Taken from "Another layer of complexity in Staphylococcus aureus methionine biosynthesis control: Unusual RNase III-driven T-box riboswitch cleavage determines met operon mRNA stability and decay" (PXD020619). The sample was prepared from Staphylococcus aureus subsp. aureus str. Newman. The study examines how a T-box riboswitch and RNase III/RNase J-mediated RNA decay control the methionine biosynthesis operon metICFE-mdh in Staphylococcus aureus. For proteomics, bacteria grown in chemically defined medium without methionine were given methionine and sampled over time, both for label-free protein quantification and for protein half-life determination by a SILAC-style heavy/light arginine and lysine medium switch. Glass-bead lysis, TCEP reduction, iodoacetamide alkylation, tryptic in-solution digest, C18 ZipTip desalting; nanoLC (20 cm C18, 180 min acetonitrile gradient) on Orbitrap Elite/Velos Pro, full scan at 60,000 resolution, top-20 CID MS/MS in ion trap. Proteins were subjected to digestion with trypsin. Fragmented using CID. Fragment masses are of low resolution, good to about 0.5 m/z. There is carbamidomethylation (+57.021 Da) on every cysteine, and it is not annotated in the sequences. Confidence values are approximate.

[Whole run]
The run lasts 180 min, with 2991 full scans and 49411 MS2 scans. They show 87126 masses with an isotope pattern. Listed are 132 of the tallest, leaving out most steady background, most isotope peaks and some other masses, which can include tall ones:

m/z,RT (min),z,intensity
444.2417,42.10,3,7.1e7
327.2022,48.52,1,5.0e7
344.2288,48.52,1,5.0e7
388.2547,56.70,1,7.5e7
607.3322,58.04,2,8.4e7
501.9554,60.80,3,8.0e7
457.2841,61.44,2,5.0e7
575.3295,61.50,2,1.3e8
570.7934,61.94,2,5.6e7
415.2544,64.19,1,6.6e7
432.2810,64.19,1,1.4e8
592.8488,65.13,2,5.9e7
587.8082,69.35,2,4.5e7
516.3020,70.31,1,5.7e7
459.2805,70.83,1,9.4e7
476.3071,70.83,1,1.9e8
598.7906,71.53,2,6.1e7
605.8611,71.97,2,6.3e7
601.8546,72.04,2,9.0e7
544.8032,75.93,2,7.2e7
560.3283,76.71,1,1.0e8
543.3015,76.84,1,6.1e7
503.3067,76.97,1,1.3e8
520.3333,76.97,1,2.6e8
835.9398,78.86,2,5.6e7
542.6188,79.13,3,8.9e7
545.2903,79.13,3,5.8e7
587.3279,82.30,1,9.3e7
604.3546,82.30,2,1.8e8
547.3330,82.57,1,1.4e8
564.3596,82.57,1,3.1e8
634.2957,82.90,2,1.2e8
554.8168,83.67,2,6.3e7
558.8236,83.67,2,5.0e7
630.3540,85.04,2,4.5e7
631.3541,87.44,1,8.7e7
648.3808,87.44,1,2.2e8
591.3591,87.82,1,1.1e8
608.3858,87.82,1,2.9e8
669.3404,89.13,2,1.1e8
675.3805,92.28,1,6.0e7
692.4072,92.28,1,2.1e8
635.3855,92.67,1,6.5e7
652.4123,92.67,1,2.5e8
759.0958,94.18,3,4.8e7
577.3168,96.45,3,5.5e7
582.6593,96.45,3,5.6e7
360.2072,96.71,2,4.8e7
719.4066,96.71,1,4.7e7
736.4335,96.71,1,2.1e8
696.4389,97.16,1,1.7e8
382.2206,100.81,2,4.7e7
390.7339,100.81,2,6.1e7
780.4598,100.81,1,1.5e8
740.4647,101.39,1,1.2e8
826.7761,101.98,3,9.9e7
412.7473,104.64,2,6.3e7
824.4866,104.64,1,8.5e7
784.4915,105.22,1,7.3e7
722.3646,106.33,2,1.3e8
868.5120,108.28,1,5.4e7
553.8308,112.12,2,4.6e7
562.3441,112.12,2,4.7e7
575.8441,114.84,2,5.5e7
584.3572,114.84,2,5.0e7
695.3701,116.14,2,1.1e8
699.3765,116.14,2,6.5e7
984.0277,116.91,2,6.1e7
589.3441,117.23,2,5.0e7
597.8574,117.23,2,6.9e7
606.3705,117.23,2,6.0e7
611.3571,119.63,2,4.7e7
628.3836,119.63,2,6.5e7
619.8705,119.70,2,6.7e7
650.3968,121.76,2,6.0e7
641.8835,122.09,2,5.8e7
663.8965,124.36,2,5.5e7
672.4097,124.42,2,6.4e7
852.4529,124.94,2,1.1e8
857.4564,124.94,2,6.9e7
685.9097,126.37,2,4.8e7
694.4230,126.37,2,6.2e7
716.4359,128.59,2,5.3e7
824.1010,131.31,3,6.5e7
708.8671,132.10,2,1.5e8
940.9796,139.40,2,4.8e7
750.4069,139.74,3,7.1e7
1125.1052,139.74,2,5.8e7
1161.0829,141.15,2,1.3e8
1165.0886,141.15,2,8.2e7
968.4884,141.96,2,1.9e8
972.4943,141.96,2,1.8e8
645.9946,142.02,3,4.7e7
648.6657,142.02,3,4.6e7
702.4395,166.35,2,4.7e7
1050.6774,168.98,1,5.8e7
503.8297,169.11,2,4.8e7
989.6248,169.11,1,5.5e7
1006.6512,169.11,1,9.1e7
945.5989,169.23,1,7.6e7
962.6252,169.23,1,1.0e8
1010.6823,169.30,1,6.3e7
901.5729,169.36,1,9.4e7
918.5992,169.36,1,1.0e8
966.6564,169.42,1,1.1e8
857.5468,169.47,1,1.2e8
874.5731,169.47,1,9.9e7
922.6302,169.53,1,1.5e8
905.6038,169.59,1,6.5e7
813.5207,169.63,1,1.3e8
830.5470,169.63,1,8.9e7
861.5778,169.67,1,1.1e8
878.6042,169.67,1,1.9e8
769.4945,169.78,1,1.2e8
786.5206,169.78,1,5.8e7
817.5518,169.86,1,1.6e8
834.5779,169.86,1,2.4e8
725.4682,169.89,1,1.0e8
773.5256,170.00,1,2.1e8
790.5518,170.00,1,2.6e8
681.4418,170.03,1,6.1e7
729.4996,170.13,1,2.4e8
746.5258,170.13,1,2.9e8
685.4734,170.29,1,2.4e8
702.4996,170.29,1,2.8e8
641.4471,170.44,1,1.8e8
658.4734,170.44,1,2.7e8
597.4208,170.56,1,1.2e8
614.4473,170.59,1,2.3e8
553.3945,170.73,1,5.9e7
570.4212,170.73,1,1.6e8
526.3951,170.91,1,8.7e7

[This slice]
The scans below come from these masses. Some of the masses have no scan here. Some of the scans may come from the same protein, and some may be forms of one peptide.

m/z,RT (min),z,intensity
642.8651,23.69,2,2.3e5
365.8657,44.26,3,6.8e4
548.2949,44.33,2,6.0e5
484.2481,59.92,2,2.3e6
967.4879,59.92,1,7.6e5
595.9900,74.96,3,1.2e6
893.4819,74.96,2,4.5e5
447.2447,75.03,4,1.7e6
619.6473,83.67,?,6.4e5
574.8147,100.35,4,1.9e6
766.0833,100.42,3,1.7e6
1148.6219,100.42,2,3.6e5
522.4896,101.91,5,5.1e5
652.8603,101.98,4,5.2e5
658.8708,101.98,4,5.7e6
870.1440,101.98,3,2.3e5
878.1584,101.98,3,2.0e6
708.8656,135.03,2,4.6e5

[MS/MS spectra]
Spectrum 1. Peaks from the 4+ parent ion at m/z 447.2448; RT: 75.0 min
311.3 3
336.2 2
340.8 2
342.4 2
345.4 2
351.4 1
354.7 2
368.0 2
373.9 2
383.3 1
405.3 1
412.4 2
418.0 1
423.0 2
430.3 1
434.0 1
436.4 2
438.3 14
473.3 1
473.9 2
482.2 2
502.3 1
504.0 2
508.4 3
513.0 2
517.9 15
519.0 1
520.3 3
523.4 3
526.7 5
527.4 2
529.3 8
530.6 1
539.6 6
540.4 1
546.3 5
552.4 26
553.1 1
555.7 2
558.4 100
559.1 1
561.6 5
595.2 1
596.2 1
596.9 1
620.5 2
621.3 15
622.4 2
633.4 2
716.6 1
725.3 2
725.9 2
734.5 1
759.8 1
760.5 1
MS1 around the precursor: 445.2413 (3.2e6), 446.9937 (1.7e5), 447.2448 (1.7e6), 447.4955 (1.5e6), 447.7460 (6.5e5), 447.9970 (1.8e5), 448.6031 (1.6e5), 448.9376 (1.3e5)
Ions assigned: y14^3 = 558.4 | y14-H2O^3 = 552.4 | y5 = 621.3 | b9-H2O^2 = 517.9 | a4 = 438.3 | b9^2 = 526.7 | y4 = 520.3 | y5+i = 622.4
Top hit: ISK[Label:13C(6)15N(2)]EELDQTLTDLHK[Label:13C(6)15N(2)] [firm, 99%]

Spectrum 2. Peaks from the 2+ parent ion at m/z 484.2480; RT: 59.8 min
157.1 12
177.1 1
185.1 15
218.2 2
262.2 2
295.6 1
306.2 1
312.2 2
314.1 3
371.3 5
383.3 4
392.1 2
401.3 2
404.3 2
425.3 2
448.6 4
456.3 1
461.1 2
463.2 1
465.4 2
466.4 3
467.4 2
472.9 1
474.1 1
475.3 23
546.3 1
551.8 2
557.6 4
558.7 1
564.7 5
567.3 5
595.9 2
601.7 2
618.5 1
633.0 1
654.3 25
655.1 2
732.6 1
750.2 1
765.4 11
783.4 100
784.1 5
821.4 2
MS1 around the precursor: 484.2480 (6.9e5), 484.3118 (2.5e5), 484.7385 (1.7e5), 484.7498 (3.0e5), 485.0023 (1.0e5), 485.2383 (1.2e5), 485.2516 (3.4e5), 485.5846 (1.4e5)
Ions assigned: y6 = 783.4 | y5 = 654.3 | prec-H2O^2 = 475.3 | b2 = 185.1 | a2 = 157.1 | y6-H2O = 765.4 | y4 = 567.3 | b3 = 314.1 | y3 = 404.3 | b7 = 821.4
Top hit: AIESYWAK [firm, 99%]

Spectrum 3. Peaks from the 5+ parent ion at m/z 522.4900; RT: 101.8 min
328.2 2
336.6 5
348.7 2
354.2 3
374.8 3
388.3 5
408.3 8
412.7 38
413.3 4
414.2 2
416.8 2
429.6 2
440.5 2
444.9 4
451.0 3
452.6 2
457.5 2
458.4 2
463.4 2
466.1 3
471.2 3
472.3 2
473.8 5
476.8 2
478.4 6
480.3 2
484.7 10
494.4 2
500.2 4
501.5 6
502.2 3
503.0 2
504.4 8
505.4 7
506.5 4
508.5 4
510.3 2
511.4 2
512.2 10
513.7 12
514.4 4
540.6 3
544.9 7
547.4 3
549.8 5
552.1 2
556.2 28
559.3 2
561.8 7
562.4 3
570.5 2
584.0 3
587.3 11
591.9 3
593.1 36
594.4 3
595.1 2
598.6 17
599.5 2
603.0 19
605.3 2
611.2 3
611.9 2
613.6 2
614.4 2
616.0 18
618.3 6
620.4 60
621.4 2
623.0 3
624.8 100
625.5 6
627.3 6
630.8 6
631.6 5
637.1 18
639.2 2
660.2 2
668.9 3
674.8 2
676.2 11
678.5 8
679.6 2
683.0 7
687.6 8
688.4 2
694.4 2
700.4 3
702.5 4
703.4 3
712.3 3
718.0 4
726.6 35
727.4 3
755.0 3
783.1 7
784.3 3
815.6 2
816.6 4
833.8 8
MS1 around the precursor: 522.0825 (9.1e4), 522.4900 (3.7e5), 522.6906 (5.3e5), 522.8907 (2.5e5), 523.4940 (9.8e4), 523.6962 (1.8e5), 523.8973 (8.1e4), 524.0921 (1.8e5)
Ions assigned: y12^2 = 726.6 | y14^3 = 556.2 | y16^3 = 637.1 | b5 = 587.3 | y11^2 = 676.2 | y12^3 = 484.7 | b12-H2O^2 = 678.5 | y3 = 388.3 | b6 = 700.4 | y5 = 614.4
Top hit: ISKEELDQTLTDLHKENLLLQK [firm, 99%]

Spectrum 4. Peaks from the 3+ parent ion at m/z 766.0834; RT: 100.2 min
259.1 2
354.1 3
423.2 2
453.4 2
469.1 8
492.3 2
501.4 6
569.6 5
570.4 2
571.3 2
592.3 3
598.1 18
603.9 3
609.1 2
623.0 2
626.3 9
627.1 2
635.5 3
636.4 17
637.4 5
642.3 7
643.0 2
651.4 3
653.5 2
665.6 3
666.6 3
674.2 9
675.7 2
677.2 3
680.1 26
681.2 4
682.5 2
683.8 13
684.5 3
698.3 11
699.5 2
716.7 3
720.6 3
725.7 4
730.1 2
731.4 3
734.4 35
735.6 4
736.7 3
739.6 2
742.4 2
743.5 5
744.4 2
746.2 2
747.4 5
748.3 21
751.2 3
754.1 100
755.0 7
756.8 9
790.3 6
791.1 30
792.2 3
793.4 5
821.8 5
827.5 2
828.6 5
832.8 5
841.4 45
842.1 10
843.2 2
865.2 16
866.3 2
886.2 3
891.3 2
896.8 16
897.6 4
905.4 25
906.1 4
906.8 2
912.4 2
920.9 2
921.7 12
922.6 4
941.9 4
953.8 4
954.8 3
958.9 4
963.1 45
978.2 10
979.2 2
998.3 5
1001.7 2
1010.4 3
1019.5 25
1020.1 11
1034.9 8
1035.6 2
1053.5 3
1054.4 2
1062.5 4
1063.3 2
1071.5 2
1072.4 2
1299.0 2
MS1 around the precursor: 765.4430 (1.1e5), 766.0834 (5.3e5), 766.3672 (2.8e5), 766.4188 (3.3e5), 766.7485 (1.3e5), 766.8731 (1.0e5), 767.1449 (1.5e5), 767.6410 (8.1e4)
Ions assigned: y16^2 = 963.1 | y14^2 = 841.4 | y12^2 = 734.4 | y13^2 = 791.1 | y17^3 = 680.1 | y17^2 = 1019.5 | y15^2 = 905.4 | b5-NH3 or y15-H2O^3 = 598.1 | y15-H2O^2 = 896.8 | y11^2 = 683.8 | b6-H2O = 698.3 | y10^2 = 626.3 | b4-H2O = 469.1 | y8 = 1001.7 | b2 = 259.1 | b8-H2O = 912.4 | b6-H2O+i = 699.5
Top hit: EELDQTLTDLHK[Label:13C(6)15N(2)]ENLLLQK[Label:13C(6)15N(2)] [firm, 99%]

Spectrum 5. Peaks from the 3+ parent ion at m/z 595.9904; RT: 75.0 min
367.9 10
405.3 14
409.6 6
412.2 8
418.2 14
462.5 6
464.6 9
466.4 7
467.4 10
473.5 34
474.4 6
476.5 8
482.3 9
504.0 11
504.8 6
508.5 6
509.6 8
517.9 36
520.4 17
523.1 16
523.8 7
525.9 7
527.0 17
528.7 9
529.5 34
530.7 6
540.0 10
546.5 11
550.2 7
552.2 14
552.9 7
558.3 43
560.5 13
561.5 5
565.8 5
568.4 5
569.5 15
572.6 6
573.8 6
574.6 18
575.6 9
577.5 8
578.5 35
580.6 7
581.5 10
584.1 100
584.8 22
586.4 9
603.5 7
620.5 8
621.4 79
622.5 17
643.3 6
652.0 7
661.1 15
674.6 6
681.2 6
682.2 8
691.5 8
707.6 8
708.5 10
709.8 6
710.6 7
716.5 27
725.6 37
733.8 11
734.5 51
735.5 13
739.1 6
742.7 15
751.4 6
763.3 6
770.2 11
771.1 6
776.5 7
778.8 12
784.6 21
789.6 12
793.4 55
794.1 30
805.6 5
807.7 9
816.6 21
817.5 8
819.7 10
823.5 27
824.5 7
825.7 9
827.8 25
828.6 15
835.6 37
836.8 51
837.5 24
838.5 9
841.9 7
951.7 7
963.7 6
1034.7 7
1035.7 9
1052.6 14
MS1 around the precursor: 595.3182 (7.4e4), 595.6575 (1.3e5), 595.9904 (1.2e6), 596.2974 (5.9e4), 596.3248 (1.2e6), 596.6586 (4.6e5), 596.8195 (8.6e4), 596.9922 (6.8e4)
Same neutral mass as scan 1, in a different charge state and at about the same time. The peaks in common include scan 1's b9^2, y4, y5 and y14^3.
Ions assigned: y5 = 621.4 | y13^2 = 793.4 | y6 = 734.5 | y14^2 = 836.8 | y14^3 = 558.3 | y12^2 = 725.6 | y7 = 835.6 | b9-H2O^2 = 517.9 | y13^3 = 529.5 | b7 = 823.5 | b14^2 = 816.6 | b9^2 = 527.0 | y4 = 520.4 | y5+i = 622.5 | y11^2 = 661.1 | b9 = 1052.6 | y3 = 405.3 | y7^2 = 418.2 | y6+i = 735.5 | b6 = 708.5 | b8-H2O^2 = 467.4 | y9^2 = 540.0 | y8^2 = 482.3 | b12^2 or b6-NH3 = 691.5 | b7^2 = 412.2 | b7+i = 824.5 | b4 = 466.4 | b8 = 951.7 | y8 = 963.7
Top hit: ISK[Label:13C(6)15N(2)]EELDQTLTDLHK[Label:13C(6)15N(2)] [firm, 99%]

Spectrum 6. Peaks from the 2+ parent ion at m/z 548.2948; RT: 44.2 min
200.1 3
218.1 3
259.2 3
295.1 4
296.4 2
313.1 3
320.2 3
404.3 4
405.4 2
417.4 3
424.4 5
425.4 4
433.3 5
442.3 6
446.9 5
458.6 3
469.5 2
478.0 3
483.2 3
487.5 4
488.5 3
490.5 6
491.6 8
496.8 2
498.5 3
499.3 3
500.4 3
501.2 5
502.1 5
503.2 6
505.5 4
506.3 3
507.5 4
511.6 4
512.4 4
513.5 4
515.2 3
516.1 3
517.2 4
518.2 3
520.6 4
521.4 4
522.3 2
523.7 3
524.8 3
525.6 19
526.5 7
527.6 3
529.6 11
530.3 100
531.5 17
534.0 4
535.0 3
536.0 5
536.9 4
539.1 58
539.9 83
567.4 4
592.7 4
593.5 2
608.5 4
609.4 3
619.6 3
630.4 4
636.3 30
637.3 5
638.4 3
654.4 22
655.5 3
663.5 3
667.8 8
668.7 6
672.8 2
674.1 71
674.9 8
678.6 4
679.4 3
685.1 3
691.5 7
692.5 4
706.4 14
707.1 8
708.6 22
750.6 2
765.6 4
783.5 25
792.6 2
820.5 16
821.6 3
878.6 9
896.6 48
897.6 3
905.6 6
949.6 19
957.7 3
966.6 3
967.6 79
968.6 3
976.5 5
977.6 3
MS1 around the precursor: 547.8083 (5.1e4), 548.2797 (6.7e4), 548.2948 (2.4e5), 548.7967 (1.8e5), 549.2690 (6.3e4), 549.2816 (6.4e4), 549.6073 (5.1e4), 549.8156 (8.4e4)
Compared with scan 2, this peptide measures about 128.09 Da heavier. The peaks in common include that scan's y3, y4, y5 and y6. Moved by the same mass: that scan's b7 to 949.6 (b8 here).
Ions assigned: y8 = 967.6 | prec-H2O^2 = 539.1 | y7 = 896.6 | y6 = 783.5 | y5 = 654.4 | b8 = 949.6 | b5 = 529.6 | b7 = 878.6 | b4-H2O = 424.4 | b5-NH3 = 512.4 | y4 = 567.4 | y3 = 404.3 | y8+i = 968.6 | y5+i = 655.5 | y7+i = 897.6
Top hit: KAIESYWAK [firm, 99%]

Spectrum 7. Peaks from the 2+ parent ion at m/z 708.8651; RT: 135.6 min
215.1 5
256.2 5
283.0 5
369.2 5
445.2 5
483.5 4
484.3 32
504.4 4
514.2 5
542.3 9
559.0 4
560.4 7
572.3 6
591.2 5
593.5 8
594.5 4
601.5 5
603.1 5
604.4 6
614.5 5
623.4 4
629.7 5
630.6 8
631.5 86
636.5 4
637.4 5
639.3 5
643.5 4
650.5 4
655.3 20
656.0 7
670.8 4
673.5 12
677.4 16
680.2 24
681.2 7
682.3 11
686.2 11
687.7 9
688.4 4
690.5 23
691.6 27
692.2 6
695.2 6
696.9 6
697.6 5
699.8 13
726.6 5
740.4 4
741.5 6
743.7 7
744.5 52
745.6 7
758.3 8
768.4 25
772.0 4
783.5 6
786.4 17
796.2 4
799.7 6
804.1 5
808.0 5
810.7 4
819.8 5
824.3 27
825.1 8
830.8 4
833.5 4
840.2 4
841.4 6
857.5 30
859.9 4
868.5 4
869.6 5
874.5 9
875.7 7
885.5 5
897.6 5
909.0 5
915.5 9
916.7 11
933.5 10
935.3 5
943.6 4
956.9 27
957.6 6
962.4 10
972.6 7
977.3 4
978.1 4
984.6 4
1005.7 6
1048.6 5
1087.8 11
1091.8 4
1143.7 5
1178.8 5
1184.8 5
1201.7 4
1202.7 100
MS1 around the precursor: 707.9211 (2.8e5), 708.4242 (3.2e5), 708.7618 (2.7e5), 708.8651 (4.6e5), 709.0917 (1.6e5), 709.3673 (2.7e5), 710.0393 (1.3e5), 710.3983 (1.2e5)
Ions assigned: y10 = 1202.7 | y5 = 631.5 | y6 = 744.5 | y4 = 484.3 | y7 = 857.5 | b7-H2O = 768.4 | b6-H2O = 655.3 | b7 = 786.4 | prec-H2O^2 = 699.8 | b6 = 673.5 | y9 = 1087.8 | b8 = 933.5 | b5-H2O = 542.3 | b8-H2O = 915.5 | b5 = 560.4 | y6+i = 745.6 | y8 = 972.6 | y3 = 369.2 | b10-H2O = 1143.7 | y6-H2O = 726.6 | b4 = 445.2 | y2 = 256.2 | b9 = 1048.6
Top hit: TIDDDLLFDIAR[Label:13C(6)15N(4)] [firm, 99%]

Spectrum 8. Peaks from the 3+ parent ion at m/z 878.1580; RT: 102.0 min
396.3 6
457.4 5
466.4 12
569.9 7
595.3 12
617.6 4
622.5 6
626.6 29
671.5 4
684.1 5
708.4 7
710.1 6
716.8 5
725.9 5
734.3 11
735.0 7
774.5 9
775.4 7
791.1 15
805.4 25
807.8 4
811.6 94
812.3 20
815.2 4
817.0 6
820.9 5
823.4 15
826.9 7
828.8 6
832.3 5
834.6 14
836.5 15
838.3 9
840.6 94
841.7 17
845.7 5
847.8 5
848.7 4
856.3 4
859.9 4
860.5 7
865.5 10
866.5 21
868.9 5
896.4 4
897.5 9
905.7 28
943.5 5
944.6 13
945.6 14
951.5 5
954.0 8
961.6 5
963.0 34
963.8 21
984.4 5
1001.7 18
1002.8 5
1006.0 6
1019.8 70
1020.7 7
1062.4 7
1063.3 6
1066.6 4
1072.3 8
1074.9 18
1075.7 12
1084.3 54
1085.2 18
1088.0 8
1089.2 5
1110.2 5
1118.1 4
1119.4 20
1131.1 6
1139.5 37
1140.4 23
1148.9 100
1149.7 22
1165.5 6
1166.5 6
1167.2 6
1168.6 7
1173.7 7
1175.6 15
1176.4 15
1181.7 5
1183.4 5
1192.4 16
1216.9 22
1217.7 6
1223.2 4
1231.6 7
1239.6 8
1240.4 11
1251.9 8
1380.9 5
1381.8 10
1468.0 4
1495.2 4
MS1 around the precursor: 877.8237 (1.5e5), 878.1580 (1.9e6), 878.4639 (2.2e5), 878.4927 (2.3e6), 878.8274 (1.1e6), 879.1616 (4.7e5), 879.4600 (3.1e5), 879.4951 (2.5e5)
Relative to scan 4, the neutral mass is about 336.22 Da heavier. Recurring here: that scan's y8, y10^2, y11^2, y12^2, y13^2, y15^2, y16^2 and y17^2. Shifted by that mass: scan 4's b2 to 595.3 (b5 here).
Ions assigned: y19^2 = 1148.9 | y20^3 = 811.6 | y21^3 = 840.6 | y17^2 = 1019.8 | y18^2 = 1084.3 | y16^2 = 963.0 | y10^2 = 626.6 | y15^2 = 905.7 | b7-H2O = 805.4 | y20^2 = 1216.9 | b19^2 = 1119.4 | y8 = 1001.7 | b7 = 823.4 | b20^2 = 1175.6 | y13^2 = 791.1 | b4 = 466.4 | b5 = 595.3 | y12^2 = 734.3 | y7 = 865.5 | b12 = 1381.8 | b21^2 = 1239.6 | y16-H2O^2 = 954.0 | b6 = 708.4 | y3 = 396.3 | y5 = 622.5 | b10 = 1165.5 | b17^2 = 1006.0 | b8 = 951.5 | y11^2 = 684.1 | y8+i = 1002.8 | y12 = 1468.0
Top hit: ISK[Label:13C(6)15N(2)]EELDQTLTDLHK[Label:13C(6)15N(2)]ENLLLQK[Label:13C(6)15N(2)] [firm, 99%]

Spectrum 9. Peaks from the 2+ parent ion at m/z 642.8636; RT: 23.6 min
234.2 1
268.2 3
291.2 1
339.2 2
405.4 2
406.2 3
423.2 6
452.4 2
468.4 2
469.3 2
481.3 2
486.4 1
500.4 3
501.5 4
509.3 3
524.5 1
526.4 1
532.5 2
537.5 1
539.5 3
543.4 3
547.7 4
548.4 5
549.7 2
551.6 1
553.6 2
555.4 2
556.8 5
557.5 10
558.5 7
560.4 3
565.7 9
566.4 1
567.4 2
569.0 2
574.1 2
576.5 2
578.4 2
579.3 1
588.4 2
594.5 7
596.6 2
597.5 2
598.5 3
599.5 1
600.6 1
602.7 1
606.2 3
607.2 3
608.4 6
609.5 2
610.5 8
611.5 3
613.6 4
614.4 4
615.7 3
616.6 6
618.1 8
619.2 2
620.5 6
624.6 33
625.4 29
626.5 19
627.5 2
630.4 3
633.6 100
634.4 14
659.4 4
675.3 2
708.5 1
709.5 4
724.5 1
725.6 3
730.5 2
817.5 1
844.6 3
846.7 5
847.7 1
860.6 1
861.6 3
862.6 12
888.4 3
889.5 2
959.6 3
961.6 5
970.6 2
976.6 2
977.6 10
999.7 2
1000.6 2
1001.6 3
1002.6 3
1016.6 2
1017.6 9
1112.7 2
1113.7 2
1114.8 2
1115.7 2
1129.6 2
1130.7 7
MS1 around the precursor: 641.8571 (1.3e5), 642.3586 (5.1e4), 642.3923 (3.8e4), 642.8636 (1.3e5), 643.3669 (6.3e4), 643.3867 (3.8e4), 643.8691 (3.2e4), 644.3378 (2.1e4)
Ions assigned: prec-H2O^2 = 633.6 | y6 = 626.5 | y8 = 862.6 | y10^2 = 557.5 | y9 = 977.6 | b10 = 1017.6 | b11 = 1130.7 | b4 = 423.2 | y11^2 = 614.4 | b6 = 659.4 | y2 = 268.2 | y7 = 725.6 | b5 = 560.4 | b4-NH3 = 406.2 | b5-NH3 = 543.4 | y8-H2O = 844.6 | y9-H2O = 959.6 | b7 = 730.5 | b4-H2O = 405.4 | y6+i = 627.5 | b10-NH3 = 1000.6 | b11-H2O = 1112.7
Top hit: GNK[Label:13C(6)15N(2)]DHVASSLIK[Label:13C(6)15N(2)] [firm, 99%]

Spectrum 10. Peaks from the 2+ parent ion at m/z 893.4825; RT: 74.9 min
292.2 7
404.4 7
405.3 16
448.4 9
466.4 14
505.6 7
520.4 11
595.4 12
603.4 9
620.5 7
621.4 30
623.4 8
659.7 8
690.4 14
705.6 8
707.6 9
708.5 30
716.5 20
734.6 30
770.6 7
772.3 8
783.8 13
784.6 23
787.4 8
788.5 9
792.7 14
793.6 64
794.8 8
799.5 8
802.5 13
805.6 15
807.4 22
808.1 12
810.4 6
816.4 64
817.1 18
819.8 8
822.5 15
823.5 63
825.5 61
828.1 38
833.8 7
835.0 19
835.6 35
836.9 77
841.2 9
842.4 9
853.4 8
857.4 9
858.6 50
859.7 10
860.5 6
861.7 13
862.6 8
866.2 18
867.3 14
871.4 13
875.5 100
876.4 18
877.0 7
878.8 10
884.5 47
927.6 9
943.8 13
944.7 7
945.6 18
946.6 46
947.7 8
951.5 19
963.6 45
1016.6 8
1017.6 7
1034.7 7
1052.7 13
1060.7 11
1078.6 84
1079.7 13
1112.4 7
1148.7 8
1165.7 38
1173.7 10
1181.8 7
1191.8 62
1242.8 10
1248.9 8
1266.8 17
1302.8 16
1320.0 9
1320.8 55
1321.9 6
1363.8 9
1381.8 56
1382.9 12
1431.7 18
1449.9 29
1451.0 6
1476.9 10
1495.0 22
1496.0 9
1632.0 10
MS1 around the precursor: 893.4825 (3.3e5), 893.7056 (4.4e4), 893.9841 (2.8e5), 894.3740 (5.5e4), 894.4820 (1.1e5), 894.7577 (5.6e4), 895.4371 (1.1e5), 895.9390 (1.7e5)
Same neutral mass as scan 5, at another charge and at about the same time. Recurring here: scan 5's y3, y4, y5, y6, y7, y8, y13^2 and y14^2.
Ions assigned: y9 = 1078.6 | y14^2 = 836.9 | y13^2 = 793.6 | b7 = 823.5 | y10 = 1191.8 | b12 = 1381.8 | y11 = 1320.8 | prec-H2O^2 = 884.5 | y8-NH3 = 946.6 | y8 = 963.6 | b10 = 1165.7 | y7 = 835.6 | y6 = 734.6 | y5 = 621.4 | b6 = 708.5 | y12 = 1449.9 | y6-H2O or y12-H2O^2 = 716.5 | b8 = 951.5 | y8-H2O = 945.6 | b11 = 1266.8 | y11-H2O = 1302.8 | y3 = 405.3 | b4 = 466.4 | b6-H2O = 690.4 | y9+i = 1079.7 | b9 = 1052.7 | b5 = 595.4 | b12+i = 1382.9 | y4 = 520.4 | b13-H2O = 1476.9 | y10-H2O = 1173.7 | b14 = 1632.0 | y5-H2O = 603.4 | b12-H2O = 1363.8 | b4-H2O = 448.4 | b10-NH3 = 1148.7 | y8-NH3+i = 947.7 | b9-H2O = 1034.7 | y2 = 292.2 | y11+i = 1321.9 | y12+i = 1451.0
Top hit: ISK[Label:13C(6)15N(2)]EELDQTLTDLHK[Label:13C(6)15N(2)] [firm, 99%]

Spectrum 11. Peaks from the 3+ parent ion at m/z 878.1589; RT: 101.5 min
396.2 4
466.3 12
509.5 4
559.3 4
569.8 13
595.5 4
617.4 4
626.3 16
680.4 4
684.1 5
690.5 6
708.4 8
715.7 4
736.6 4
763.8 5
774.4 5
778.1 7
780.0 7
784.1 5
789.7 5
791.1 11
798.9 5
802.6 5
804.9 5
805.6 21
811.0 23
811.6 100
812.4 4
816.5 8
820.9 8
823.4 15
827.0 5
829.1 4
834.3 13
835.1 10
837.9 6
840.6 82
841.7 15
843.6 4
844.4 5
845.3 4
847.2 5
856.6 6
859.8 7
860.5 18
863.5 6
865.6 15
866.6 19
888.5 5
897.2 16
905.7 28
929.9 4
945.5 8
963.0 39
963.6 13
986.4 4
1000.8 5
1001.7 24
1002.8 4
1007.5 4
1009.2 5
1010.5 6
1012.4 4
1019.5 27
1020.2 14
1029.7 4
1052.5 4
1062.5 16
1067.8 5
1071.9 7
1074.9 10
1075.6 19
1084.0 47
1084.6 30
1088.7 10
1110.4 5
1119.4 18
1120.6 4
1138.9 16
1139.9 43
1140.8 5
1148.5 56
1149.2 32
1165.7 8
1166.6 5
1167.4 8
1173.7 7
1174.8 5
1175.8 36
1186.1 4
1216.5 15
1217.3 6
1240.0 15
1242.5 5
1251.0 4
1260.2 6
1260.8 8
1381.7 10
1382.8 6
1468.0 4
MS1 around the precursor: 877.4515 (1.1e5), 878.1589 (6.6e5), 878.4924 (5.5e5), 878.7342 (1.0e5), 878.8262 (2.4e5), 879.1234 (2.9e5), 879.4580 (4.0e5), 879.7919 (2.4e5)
Same precursor as scan 8. Shared peaks include that scan's y13^2, y15^2, y16^2, y17^2, y18^2, y19^2, y20^3 and y21^3.
Ions assigned: y20^3 = 811.6 | y21^3 = 840.6 | y19^2 = 1148.5 | y18^2 = 1084.0 | y19-H2O^2 = 1139.9 | y16^2 = 963.0 | b20^2 = 1175.8 | y15^2 = 905.7 | y17^2 = 1019.5 | y8 = 1001.7 | b7-H2O or y20-H2O^3 = 805.6 | b19^2 = 1119.4 | y9 = 1138.9 | b18^2 = 1062.5 | b21^2 = 1240.0 | y7 = 865.6 | b7 = 823.4 | b4 = 466.3 | y13^2 = 791.1 | b12 = 1381.7 | b14^2 = 816.5 | b10 = 1165.7 | b6 = 708.4 | b12+i = 1382.8 | b6-H2O = 690.5 | y11^2 = 684.1 | b10+i = 1166.6 | y4 = 509.5 | y3 = 396.2 | b9 = 1052.5 | y8+i = 1002.8 | y6 = 736.6 | y12 = 1468.0 | b5 = 595.5
Top hit: ISK[Label:13C(6)15N(2)]EELDQTLTDLHK[Label:13C(6)15N(2)]ENLLLQK[Label:13C(6)15N(2)] [firm, 99%]

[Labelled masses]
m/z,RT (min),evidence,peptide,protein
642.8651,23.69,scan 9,GNK[Label:13C(6)15N(2)]DHVASSLIK[Label:13C(6)15N(2)],a variant or close relative of metE
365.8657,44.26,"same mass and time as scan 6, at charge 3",KAIESYWAK,metE
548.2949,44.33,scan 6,KAIESYWAK,metE
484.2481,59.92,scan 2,AIESYWAK,metE
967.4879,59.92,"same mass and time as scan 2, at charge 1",AIESYWAK,metE
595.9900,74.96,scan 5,ISK[Label:13C(6)15N(2)]EELDQTLTDLHK[Label:13C(6)15N(2)],metE
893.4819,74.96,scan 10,ISK[Label:13C(6)15N(2)]EELDQTLTDLHK[Label:13C(6)15N(2)],metE
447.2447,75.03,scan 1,ISK[Label:13C(6)15N(2)]EELDQTLTDLHK[Label:13C(6)15N(2)],metE
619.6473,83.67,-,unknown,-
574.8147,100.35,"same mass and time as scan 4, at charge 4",EELDQTLTDLHK[Label:13C(6)15N(2)]ENLLLQK[Label:13C(6)15N(2)],metE
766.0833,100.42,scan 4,EELDQTLTDLHK[Label:13C(6)15N(2)]ENLLLQK[Label:13C(6)15N(2)],metE
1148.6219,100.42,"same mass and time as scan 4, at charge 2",EELDQTLTDLHK[Label:13C(6)15N(2)]ENLLLQK[Label:13C(6)15N(2)],metE
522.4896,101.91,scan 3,ISKEELDQTLTDLHKENLLLQK,metE
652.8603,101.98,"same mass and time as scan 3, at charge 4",ISKEELDQTLTDLHKENLLLQK,metE
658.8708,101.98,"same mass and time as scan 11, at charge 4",ISK[Label:13C(6)15N(2)]EELDQTLTDLHK[Label:13C(6)15N(2)]ENLLLQK[Label:13C(6)15N(2)],metE
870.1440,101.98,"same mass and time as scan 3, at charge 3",ISKEELDQTLTDLHKENLLLQK,metE
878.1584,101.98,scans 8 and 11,ISK[Label:13C(6)15N(2)]EELDQTLTDLHK[Label:13C(6)15N(2)]ENLLLQK[Label:13C(6)15N(2)],metE
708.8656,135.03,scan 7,TIDDDLLFDIAR[Label:13C(6)15N(4)],metE

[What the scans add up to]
- Scans 1, 2, 3, 4, 5, 6, 7, 8, 9, 10 and 11: 7 peptides of 5-methyltetrahydropteroyltriglutamate--homocysteine methyltransferase (metE, A6QE38) or of its close relatives.